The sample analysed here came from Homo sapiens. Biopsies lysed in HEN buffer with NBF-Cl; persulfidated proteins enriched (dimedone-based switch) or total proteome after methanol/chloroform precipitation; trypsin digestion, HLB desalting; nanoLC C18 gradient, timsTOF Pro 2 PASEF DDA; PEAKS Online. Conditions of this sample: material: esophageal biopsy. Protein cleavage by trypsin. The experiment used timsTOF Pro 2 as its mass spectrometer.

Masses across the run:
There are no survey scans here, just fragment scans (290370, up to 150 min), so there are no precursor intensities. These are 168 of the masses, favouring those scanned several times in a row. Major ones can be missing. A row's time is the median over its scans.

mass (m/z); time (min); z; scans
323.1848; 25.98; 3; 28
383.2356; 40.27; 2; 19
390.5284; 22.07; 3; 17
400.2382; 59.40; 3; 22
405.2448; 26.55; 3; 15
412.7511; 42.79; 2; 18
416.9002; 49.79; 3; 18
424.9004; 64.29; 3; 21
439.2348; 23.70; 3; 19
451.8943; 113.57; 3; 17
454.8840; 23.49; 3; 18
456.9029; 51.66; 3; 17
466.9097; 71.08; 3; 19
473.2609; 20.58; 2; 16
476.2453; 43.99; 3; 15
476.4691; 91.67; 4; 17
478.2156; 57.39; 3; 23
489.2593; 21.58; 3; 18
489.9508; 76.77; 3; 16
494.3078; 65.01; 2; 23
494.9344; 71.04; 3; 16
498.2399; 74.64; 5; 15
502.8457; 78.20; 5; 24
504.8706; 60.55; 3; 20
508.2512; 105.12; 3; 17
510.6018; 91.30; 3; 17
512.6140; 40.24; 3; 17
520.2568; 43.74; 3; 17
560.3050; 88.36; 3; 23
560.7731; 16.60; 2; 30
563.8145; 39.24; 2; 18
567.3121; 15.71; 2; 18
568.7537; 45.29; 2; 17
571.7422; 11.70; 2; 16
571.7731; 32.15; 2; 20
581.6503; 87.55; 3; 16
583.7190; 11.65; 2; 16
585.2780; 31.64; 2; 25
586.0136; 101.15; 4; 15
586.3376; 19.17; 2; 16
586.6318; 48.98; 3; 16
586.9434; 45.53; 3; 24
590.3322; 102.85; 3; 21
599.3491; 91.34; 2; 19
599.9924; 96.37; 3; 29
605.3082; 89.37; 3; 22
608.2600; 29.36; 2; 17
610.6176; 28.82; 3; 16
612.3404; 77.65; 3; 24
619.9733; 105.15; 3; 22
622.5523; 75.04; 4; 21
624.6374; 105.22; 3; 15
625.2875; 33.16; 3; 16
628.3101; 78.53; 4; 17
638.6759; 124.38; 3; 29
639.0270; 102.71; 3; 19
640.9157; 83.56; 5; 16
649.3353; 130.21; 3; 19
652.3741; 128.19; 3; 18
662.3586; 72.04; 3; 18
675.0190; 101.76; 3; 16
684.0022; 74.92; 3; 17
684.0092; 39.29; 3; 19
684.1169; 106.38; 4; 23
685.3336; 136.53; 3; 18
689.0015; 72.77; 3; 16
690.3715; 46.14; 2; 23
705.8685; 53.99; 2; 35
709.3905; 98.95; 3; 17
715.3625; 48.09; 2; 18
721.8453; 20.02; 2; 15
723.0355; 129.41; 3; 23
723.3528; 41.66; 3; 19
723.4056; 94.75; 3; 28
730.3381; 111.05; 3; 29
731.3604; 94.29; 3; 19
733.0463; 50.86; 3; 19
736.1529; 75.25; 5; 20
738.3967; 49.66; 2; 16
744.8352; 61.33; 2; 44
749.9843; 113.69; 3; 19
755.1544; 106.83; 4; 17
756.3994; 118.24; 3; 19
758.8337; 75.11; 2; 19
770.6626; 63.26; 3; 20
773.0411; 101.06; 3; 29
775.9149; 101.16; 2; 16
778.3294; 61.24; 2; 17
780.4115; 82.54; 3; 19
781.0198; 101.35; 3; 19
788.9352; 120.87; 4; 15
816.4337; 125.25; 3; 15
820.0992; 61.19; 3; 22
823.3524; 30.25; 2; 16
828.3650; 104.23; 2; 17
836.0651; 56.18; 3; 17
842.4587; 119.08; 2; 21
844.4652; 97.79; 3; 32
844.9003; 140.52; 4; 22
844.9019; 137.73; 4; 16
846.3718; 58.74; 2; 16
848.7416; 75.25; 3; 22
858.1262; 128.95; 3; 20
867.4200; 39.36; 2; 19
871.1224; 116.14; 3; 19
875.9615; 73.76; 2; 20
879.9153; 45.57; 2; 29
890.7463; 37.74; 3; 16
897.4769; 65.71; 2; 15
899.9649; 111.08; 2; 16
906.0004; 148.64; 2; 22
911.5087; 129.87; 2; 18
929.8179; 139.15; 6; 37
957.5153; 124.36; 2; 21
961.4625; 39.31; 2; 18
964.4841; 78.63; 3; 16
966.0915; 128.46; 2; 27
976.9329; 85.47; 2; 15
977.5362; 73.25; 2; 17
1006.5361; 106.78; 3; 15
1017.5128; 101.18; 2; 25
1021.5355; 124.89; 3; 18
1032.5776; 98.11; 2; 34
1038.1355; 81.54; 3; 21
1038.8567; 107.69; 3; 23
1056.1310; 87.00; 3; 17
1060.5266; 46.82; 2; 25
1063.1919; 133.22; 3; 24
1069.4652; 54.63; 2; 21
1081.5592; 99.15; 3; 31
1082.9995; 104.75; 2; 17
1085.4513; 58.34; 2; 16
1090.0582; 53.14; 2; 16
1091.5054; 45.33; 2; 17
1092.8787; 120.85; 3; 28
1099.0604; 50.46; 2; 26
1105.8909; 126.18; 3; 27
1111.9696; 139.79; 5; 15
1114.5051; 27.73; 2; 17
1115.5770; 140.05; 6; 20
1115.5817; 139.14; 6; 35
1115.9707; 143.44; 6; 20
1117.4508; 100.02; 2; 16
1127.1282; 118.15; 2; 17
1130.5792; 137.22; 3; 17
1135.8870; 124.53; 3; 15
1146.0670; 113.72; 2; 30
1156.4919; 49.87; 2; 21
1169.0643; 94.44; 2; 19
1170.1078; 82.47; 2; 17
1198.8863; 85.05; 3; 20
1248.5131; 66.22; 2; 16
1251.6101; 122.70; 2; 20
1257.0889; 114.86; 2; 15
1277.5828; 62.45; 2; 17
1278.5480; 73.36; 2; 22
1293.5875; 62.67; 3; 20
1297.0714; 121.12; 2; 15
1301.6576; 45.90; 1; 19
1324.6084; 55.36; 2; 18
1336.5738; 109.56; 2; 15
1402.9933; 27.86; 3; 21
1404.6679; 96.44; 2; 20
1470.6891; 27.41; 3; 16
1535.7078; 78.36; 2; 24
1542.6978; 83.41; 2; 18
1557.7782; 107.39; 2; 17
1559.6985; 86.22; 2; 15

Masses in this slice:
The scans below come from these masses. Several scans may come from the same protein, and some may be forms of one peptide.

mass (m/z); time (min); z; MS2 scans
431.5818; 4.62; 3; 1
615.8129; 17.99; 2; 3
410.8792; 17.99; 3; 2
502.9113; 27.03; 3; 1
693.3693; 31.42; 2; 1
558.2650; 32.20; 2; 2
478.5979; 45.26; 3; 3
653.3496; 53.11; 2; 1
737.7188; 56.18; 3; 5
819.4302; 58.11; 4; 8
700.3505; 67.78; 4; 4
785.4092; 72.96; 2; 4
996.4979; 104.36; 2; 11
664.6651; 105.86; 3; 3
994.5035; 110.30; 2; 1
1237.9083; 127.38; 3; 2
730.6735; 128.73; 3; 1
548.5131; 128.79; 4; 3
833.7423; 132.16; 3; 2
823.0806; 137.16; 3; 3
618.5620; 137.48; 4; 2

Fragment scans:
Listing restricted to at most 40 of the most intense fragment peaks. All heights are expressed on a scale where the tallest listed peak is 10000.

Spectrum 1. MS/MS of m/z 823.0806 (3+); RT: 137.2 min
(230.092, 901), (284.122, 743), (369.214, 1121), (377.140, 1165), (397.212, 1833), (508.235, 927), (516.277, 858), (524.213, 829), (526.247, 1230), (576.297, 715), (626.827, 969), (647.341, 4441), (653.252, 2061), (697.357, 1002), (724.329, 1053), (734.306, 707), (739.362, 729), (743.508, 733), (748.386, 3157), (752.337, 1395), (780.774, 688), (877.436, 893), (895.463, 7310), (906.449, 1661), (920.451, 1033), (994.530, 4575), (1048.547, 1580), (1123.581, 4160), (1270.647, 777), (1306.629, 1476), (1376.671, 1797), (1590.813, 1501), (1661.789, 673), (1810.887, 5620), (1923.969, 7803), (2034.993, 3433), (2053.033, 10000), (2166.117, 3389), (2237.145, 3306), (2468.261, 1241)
Labelled peaks: y8 (1048.547) | y11 (1376.671) | y12^2+ (739.362) | y13 (1590.813) | y15 (1810.887) | y16 (1923.969) | y17 (2053.033) | y18 (2166.117) | y19 (2237.145) | b8 (877.436) | y17-18 (2034.993) | b3-18 (284.122) | b4-18 (397.212) | b5-18 (526.247)
Peptide call: ETAIELGYLTAEQFDEWVKPK (prob. 90%)

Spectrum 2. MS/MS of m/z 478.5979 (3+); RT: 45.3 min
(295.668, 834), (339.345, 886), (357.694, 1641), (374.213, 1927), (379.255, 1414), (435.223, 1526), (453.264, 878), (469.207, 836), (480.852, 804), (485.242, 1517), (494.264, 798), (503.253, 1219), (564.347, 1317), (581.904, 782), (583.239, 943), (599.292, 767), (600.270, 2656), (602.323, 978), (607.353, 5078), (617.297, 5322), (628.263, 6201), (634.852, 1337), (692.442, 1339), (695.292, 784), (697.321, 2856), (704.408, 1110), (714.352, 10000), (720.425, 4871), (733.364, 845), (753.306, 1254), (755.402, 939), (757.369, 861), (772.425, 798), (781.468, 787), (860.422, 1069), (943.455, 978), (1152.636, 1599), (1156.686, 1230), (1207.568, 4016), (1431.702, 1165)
Labelled peaks: y3 (374.213) | y4 (503.253) | y5 (617.297) | y6 (714.352) | b5 (607.353) | y4-18 (485.242) | y5-18 (599.292) | y5-17 (600.270) | y6-17 (697.321) | b5-17^2+ (295.668)
Peptide call: KIHIDLPNEQAR (prob. 90%)

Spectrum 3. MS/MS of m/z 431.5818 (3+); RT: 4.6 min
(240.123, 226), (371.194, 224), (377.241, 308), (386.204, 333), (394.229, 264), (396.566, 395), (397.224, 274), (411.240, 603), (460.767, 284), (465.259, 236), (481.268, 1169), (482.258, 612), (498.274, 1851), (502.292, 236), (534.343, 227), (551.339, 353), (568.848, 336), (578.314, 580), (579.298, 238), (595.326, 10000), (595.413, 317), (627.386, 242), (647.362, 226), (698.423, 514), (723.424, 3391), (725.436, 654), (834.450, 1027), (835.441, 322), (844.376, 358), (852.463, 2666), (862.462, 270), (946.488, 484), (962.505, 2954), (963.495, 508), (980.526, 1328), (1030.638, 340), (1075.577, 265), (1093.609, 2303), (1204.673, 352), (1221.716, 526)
Labelled peaks: y3 (411.240) | y4 (498.274) | y5 (595.326) | y6 (723.424) | y7 (852.463) | y8 (980.526) | y9 (1093.609) | y10 (1221.716) | b6 (698.423) | y5-17 (578.314) | y7-18 (834.450) | y7-17 (835.441) | y8-18 (962.505) | y8-17 (963.495) | y8-17^2+ (482.258) | y10-17 (1204.673) | internal-LQE (371.194) | internal-QEK (386.204)
Peptide call: AKLQEKPSHVR (prob. 99%)

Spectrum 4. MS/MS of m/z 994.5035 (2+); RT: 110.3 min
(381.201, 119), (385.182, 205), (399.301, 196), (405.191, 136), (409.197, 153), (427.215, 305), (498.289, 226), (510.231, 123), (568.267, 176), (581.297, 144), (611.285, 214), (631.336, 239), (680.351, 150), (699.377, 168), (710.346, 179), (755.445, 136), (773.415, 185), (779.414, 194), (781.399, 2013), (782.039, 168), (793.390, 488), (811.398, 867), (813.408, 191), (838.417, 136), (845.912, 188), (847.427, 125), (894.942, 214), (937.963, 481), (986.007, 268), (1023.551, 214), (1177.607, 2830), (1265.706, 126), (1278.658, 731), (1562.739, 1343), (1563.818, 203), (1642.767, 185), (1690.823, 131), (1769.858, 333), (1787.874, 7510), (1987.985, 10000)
Labelled peaks: y5 (581.297) | y6 (680.351) | y11 (1177.607) | y12 (1278.658) | y14^2+ (781.399) | y15 (1690.823) | y15^2+ (845.912) | y16 (1787.874) | y17^2+ (937.963) | b4 (427.215) | b6 (710.346) | b7 (811.398) | y16-18 (1769.858) | b7-18 (793.390) | precursor-17^2+ (986.007) | precursor (1987.985) | internal-PEPW (510.231)
Peptide call: LSPEPWTPETGLVTDAFK (prob. 90%)

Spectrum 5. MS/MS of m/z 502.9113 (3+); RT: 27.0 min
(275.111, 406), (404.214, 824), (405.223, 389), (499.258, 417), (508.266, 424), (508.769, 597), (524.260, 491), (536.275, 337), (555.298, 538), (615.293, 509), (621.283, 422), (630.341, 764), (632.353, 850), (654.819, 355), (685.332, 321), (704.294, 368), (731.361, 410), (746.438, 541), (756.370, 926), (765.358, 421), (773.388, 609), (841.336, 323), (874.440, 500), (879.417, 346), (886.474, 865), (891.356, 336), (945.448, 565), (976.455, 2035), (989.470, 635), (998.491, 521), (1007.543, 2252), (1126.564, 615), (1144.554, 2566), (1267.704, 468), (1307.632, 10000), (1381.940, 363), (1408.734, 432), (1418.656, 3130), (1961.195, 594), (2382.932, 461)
Labelled peaks: y6 (773.388) | y7 (886.474) | y8^2+ (508.266) | y9 (1144.554) | y10 (1307.632) | y5-17 (685.332) | y6-17 (756.370) | y8-17 (998.491) | y8-18^2+ (499.258) | y9-18 (1126.564) | y11-17 (1418.656)
Peptide call: AQYEELAEQNRR (prob. 90%)

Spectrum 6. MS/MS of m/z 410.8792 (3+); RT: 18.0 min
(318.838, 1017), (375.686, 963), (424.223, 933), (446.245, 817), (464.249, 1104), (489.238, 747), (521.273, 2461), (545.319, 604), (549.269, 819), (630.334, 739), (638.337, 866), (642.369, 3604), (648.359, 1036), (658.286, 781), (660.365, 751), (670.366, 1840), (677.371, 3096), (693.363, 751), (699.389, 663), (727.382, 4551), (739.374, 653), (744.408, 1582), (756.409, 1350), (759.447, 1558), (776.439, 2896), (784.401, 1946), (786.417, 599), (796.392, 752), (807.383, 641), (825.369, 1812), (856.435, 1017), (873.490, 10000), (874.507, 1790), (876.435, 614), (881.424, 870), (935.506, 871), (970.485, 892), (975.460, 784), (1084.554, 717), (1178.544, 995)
Labelled peaks: y4 (464.249) | y5 (521.273) | y6 (677.371) | y7 (776.439) | y8 (873.490) | y10-17 (1084.554) | internal-PVRGPY (670.366)
Peptide call: ENNPVRGPYGK (prob. 99%)

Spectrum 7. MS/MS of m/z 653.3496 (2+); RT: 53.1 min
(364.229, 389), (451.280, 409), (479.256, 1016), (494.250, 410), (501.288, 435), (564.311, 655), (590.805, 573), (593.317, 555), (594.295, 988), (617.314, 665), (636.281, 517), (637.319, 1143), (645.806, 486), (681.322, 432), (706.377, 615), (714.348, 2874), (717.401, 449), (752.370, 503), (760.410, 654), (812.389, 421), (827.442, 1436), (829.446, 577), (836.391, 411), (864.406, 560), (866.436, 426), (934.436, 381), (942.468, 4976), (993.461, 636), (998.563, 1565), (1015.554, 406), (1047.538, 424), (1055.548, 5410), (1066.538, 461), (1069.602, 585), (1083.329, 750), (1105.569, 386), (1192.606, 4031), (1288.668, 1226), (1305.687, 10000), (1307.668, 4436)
Labelled peaks: y6 (714.348) | y7 (827.442) | y8 (942.468) | y9 (1055.548) | y10 (1192.606) | b3 (364.229) | b4 (479.256) | precursor (1305.687)
Peptide call: IHIDLPNEQAR (prob. 99%)

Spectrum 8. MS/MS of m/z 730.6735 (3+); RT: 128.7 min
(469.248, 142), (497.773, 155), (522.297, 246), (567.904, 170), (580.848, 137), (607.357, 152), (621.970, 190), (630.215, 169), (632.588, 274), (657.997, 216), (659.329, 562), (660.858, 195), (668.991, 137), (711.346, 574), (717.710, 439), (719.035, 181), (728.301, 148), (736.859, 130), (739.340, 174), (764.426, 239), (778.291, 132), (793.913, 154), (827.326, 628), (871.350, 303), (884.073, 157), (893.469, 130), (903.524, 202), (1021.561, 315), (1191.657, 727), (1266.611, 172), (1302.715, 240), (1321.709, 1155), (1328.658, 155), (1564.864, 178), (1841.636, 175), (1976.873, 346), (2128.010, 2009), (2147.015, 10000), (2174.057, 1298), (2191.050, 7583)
Labelled peaks: y4 (522.297) | y6 (764.426) | y7 (893.469) | y8^2+ (497.773)
Peptide call: SDLEM(+15.99)QIESFTEELAYLR (prob. 60%)

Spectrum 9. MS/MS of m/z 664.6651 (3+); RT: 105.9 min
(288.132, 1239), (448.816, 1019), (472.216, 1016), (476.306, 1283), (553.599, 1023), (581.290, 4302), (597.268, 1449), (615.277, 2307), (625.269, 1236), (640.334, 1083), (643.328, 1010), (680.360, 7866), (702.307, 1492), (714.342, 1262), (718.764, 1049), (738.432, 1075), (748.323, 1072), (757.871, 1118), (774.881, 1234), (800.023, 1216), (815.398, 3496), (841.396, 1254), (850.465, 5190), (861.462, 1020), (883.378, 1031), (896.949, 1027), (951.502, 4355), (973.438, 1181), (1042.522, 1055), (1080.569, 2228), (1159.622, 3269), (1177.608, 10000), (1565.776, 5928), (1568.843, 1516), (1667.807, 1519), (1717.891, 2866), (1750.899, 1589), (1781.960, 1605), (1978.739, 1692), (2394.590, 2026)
Labelled peaks: y5 (581.290) | y6 (680.360) | y8 (850.465) | y9 (951.502) | y10 (1080.569) | y11 (1177.608) | y14 (1565.776) | b6 (714.342) | b7 (815.398) | y14-17^2+ (774.881) | internal-PW(+3.99) (288.132) | internal-PEPW(+3.99)T (615.277)
Peptide call: LSPEPW(+3.99)TPETGLVTDAFK (prob. 35%)

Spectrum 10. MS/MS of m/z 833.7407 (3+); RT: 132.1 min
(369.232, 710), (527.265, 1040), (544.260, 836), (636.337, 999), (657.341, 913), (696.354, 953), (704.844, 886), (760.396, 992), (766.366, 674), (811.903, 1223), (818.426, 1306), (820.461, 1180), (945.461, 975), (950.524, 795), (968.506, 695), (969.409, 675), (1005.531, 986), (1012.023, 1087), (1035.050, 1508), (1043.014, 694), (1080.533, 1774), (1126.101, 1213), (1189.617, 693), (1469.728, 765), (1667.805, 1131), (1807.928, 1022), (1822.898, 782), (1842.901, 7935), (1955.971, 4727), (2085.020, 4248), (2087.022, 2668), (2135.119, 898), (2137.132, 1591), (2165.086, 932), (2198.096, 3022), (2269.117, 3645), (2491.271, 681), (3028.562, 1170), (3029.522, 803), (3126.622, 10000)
Labelled peaks: y6 (818.426) | y8 (1080.533) | y11^2+ (704.844) | y13^2+ (811.903) | y15 (1842.901) | y16 (1955.971) | y17 (2085.020) | y17^2+ (1043.014) | y18 (2198.096) | y19 (2269.117) | b5 (544.260) | b6 (657.341) | b7-18 (696.354)
Peptide call: ETAIELGYLTAEQFDEW(+31.99)VKPK (prob. 35%)

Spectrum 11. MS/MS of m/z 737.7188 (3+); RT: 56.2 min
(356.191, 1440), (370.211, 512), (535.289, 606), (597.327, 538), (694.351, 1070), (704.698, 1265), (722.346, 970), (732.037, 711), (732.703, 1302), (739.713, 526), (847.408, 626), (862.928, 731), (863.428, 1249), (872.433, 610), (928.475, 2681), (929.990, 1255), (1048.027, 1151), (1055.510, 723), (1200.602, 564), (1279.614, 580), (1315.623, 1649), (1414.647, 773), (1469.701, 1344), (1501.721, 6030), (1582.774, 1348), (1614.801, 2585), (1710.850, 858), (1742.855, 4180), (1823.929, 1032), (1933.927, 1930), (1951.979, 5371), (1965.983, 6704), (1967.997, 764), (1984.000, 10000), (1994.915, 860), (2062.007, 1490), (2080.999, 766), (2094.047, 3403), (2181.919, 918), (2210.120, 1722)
Labelled peaks: none
Peptide call: no reliable match

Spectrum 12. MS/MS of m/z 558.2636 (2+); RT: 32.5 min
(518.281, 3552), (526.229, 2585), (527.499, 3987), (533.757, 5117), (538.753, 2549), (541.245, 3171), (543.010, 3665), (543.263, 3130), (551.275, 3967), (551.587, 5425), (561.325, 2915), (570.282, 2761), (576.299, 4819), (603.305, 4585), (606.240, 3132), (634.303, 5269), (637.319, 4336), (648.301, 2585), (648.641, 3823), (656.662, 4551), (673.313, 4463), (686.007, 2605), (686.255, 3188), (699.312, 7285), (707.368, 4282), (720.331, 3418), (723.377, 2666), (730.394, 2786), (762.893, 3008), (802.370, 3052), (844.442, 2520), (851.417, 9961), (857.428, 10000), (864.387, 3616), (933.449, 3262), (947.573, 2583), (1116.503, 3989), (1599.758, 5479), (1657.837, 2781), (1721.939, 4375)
Labelled peaks: none
Peptide call: unassigned

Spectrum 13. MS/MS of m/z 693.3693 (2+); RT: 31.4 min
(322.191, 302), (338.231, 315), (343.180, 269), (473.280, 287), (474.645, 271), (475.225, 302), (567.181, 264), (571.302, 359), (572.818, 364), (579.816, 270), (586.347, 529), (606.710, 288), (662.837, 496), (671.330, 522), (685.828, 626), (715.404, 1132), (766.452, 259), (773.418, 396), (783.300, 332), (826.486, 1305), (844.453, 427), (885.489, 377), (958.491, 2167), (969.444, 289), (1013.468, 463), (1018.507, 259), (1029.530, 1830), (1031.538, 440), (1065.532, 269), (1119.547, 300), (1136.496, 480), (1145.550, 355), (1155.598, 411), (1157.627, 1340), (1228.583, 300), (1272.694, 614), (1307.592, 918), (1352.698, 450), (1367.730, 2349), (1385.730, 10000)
Labelled peaks: y4 (473.280) | y6 (715.404) | y7 (844.453) | y8 (958.491) | y9 (1029.530) | y10 (1157.627) | b6 (671.330) | precursor (1385.730)
Peptide call: LDKANEEIAQVR (prob. 99%)

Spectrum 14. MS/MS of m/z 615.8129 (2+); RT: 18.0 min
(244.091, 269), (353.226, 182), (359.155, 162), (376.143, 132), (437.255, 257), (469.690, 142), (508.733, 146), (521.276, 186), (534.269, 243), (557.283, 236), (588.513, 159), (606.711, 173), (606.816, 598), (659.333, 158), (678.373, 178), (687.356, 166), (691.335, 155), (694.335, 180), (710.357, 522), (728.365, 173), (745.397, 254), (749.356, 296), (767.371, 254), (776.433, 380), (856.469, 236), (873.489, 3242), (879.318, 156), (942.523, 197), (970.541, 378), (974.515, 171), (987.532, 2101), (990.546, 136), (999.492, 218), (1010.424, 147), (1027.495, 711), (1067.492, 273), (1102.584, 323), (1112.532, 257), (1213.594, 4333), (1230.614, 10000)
Same neutral mass as scan 6, at another charge and at about the same time. Recurring here: that scan's y5, y7 and y8.
Labelled peaks: y5 (521.276) | y7 (776.433) | y8 (873.489) | y8^2+ (437.255) | y9 (987.532) | b2 (244.091) | b6 (710.357) | b7 (767.371) | b9 (1027.495) | y8-17 (856.469) | b7-18 (749.356) | b10-17 (1067.492) | a9 (999.492) | precursor-18^2+ (606.816) | precursor (1230.614) | internal-PVR (353.226)
Peptide call: ENNPVRGPYGK (prob. 99%)

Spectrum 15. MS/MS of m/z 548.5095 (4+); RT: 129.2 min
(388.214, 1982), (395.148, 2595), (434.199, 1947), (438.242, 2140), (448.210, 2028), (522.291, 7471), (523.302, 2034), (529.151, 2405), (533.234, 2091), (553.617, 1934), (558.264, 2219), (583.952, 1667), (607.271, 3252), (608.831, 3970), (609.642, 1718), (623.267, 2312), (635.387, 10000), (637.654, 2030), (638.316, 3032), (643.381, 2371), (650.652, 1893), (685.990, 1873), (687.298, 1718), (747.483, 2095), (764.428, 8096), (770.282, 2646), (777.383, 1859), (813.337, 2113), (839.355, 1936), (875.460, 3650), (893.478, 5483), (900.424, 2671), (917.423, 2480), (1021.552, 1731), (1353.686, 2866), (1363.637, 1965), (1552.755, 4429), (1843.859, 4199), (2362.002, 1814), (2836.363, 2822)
Labelled peaks: y5 (635.387) | y6 (764.428) | y7 (893.478) | y7-18 (875.460) | y7-18^2+ (438.242)
Peptide call: SDLEM(+15.99)QIESFTEELAYLR via the M+1 peak (prob. 55%); else SDLEM(+15.99)Q(+0.98)IESFTEELAYLR (prob. 5%)

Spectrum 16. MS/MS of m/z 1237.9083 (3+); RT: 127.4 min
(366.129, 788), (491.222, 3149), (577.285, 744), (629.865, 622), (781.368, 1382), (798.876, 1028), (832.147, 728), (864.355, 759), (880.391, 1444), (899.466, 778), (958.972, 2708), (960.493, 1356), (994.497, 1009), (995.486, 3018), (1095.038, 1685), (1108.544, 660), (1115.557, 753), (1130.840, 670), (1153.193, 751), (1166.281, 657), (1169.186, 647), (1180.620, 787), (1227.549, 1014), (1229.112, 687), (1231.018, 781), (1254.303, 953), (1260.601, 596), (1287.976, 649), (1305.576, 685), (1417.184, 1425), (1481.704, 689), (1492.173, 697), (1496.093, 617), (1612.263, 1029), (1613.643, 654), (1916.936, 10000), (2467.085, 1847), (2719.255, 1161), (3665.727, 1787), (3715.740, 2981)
Labelled peaks: y5 (577.285) | y7 (781.368) | y10 (1108.544) | y18 (1916.936) | y18^2+ (958.972) | y19^2+ (994.497) | b4 (491.222)
Peptide call: NYNVPYEPDSVVM(+15.99)AEAPPGVETDLIDVGFTDDVK (prob. 60%)

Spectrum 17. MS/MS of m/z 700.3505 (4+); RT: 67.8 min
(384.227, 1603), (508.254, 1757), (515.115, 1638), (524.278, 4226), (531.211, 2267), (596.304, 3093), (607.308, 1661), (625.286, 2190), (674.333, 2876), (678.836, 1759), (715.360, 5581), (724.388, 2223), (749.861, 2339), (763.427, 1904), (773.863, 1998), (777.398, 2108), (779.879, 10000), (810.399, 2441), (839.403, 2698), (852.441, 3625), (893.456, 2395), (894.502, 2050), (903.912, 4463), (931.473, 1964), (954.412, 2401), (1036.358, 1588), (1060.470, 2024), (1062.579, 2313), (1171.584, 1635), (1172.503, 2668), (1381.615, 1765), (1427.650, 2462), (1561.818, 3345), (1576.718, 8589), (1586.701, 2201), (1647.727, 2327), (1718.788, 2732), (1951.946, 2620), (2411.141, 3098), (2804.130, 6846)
Labelled peaks: y10 (954.412) | y18 (1576.718) | y19 (1647.727) | y20 (1718.788) | b9 (724.388) | b11 (894.502) | y29-17 (2411.141) | b13-18 (1062.579)
Peptide call: LASVPAGGAVAVSAAPGSAAPAAGSAPAAAEEK plus an aluminium ion in place of three protons (+23.958 Da), site not determined (prob. 40%)

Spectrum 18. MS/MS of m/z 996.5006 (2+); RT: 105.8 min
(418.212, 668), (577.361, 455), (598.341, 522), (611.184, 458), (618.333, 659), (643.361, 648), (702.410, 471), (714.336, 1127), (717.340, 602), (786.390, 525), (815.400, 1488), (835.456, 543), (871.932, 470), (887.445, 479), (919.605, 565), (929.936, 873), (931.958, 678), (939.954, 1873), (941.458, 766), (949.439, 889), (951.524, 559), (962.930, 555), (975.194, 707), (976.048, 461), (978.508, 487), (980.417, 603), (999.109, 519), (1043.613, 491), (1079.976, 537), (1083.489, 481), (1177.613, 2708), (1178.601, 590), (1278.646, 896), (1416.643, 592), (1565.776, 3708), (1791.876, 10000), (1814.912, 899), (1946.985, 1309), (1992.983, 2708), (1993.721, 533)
Labelled peaks: y9 (951.524) | y11 (1177.613) | y12 (1278.646) | y14 (1565.776) | y16 (1791.876) | y17^2+ (939.954) | b6 (714.336) | b7 (815.400) | y16-18^2+ (887.445)
Peptide call: LSPEPW(+3.99)TPETGLVTDAFK (prob. 40%)

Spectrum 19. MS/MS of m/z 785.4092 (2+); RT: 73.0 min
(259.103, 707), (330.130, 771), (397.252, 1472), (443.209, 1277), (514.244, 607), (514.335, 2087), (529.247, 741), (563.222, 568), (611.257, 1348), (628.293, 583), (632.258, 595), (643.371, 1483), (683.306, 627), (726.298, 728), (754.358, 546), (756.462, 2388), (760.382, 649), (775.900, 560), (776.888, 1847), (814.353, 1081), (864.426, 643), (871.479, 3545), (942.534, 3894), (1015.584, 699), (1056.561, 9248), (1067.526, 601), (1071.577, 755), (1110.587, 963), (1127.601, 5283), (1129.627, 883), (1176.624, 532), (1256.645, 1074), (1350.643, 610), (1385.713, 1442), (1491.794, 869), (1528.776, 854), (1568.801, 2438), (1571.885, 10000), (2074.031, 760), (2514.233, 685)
Labelled peaks: y8 (942.534) | y9 (1056.561) | y10 (1127.601) | y11 (1256.645) | y12 (1385.713) | b4 (443.209) | b5 (514.244) | b6 (628.293) | y10-17 (1110.587) | b6-17 (611.257) | precursor-17^2+ (776.888) | internal-EEA (330.130)
Peptide call: ALEEANT(-18.01)DLENKIK (prob. 15%); else ALEEANTD(-18.01)LENKIK (prob. 10%); else ALEEANTDLE(-18.01)NKIK (prob. 10%)

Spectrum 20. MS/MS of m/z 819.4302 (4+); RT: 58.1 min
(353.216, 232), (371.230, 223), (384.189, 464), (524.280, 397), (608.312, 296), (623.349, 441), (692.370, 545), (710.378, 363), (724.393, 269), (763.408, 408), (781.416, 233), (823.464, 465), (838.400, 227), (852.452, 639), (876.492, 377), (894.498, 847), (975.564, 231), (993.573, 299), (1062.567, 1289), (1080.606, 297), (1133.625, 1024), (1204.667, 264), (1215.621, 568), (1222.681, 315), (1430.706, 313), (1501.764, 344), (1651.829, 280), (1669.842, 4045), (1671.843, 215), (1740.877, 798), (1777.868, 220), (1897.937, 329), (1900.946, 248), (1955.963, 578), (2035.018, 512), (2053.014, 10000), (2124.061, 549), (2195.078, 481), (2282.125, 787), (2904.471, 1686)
Labelled peaks: y11 (1215.621) | y11^2+ (608.312) | y14 (1430.706) | y15 (1501.764) | y17 (1669.842) | y18 (1740.877) | y21 (1955.963) | y22 (2053.014) | y23 (2124.061) | y24 (2195.078) | y25 (2282.125) | y33 (2904.471) | b4 (371.230) | b9 (724.393) | b10 (823.464) | b11 (894.498) | b12 (993.573) | b13 (1080.606) | b15 (1222.681) | y17-18 (1651.829) | y22-18 (2035.018) | b4-18 (353.216) | b11-18 (876.492) | b12-18 (975.564) | b14-18 (1133.625) | b15-18 (1204.667) | internal-PGSAA (384.189)
Peptide call: LASVPAGGAVAVSAAPGSAAPAAGSAPAAAEEKKDEK (prob. 90%)

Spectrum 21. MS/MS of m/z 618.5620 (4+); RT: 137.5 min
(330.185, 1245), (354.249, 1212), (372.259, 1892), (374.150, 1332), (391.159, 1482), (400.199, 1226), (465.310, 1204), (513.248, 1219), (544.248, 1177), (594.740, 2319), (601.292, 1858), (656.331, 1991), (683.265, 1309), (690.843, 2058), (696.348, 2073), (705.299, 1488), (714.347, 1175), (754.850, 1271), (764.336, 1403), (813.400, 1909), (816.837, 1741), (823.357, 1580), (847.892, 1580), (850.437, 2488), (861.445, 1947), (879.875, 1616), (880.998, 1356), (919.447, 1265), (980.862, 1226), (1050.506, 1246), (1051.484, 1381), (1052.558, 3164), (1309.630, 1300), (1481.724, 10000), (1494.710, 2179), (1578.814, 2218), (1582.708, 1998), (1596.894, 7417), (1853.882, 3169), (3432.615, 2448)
Labelled peaks: y3 (372.259) | y10 (1309.630) | y11^2+ (690.843) | y12 (1481.724) | y3-18 (354.249) | b7-18 (696.348) | internal-QFD (391.159)
Peptide call: ETAIELGYLTAEQFDEW(+3.99)VKPK (prob. 35%)

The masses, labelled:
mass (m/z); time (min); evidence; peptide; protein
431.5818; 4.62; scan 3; AKLQEKPSHVR; SPINK5
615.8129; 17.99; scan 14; ENNPVRGPYGK; SPINK5
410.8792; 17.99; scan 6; ENNPVRGPYGK; SPINK5
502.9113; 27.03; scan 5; AQYEELAEQNRR; KRT24 (or a close relative), a contaminant
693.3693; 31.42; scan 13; LDKANEEIAQVR; TACC1
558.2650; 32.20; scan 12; no label; -
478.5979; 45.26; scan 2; KIHIDLPNEQAR; PSMC6
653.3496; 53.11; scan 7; IHIDLPNEQAR; PSMC6
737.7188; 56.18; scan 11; no label; -
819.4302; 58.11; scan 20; LASVPAGGAVAVSAAPGSAAPAAGSAPAAAEEKKDEK; RPLP2
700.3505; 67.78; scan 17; LASVPAGGAVAVSAAPGSAAPAAGSAPAAAEEK and an aluminium ion in place of three protons (+23.958 Da), position not fixed by the fragments (only a guess); RPLP2, if the peptide is right
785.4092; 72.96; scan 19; ALEEANT(-18.01)DLENKIK (only a guess); KRT24 (or a close relative), a contaminant, if the peptide is right
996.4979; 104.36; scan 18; LSPEPW(+3.99)TPETGLVTDAFK (only a guess); ACSL3 (or a close relative), if the peptide is right
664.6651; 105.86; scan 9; LSPEPW(+3.99)TPETGLVTDAFK (only a guess); ACSL3 (or a close relative), if the peptide is right
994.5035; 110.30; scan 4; LSPEPWTPETGLVTDAFK; ACSL3 (or a close relative)
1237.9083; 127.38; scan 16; NYNVPYEPDSVVM(+15.99)AEAPPGVETDLIDVGFTDDVK (uncertain); IST1, if the peptide is right
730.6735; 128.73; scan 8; SDLEM(+15.99)QIESFTEELAYLR (uncertain); KRT24 (or a close relative), a contaminant, if the peptide is right
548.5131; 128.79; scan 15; SDLEM(+15.99)QIESFTEELAYLR via the M+1 peak (uncertain); KRT24 (or a close relative), a contaminant, if the peptide is right
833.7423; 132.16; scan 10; ETAIELGYLTAEQFDEW(+31.99)VKPK (only a guess); FH, if the peptide is right
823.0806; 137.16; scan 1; ETAIELGYLTAEQFDEWVKPK; FH
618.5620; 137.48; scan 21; ETAIELGYLTAEQFDEW(+3.99)VKPK (only a guess); FH, if the peptide is right

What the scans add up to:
- Scans 2 and 7: 2 peptides of 26S proteasome regulatory subunit 10B (PSMC6, P62333). These scans cover residues 298-309 of its 389 residues.
- Scans 3, 6 and 14: 2 peptides of Serine protease inhibitor Kazal-type 5 (SPINK5, Q9NQ38). These scans cover residues 866-876 and 964-974 of its 1064 residues.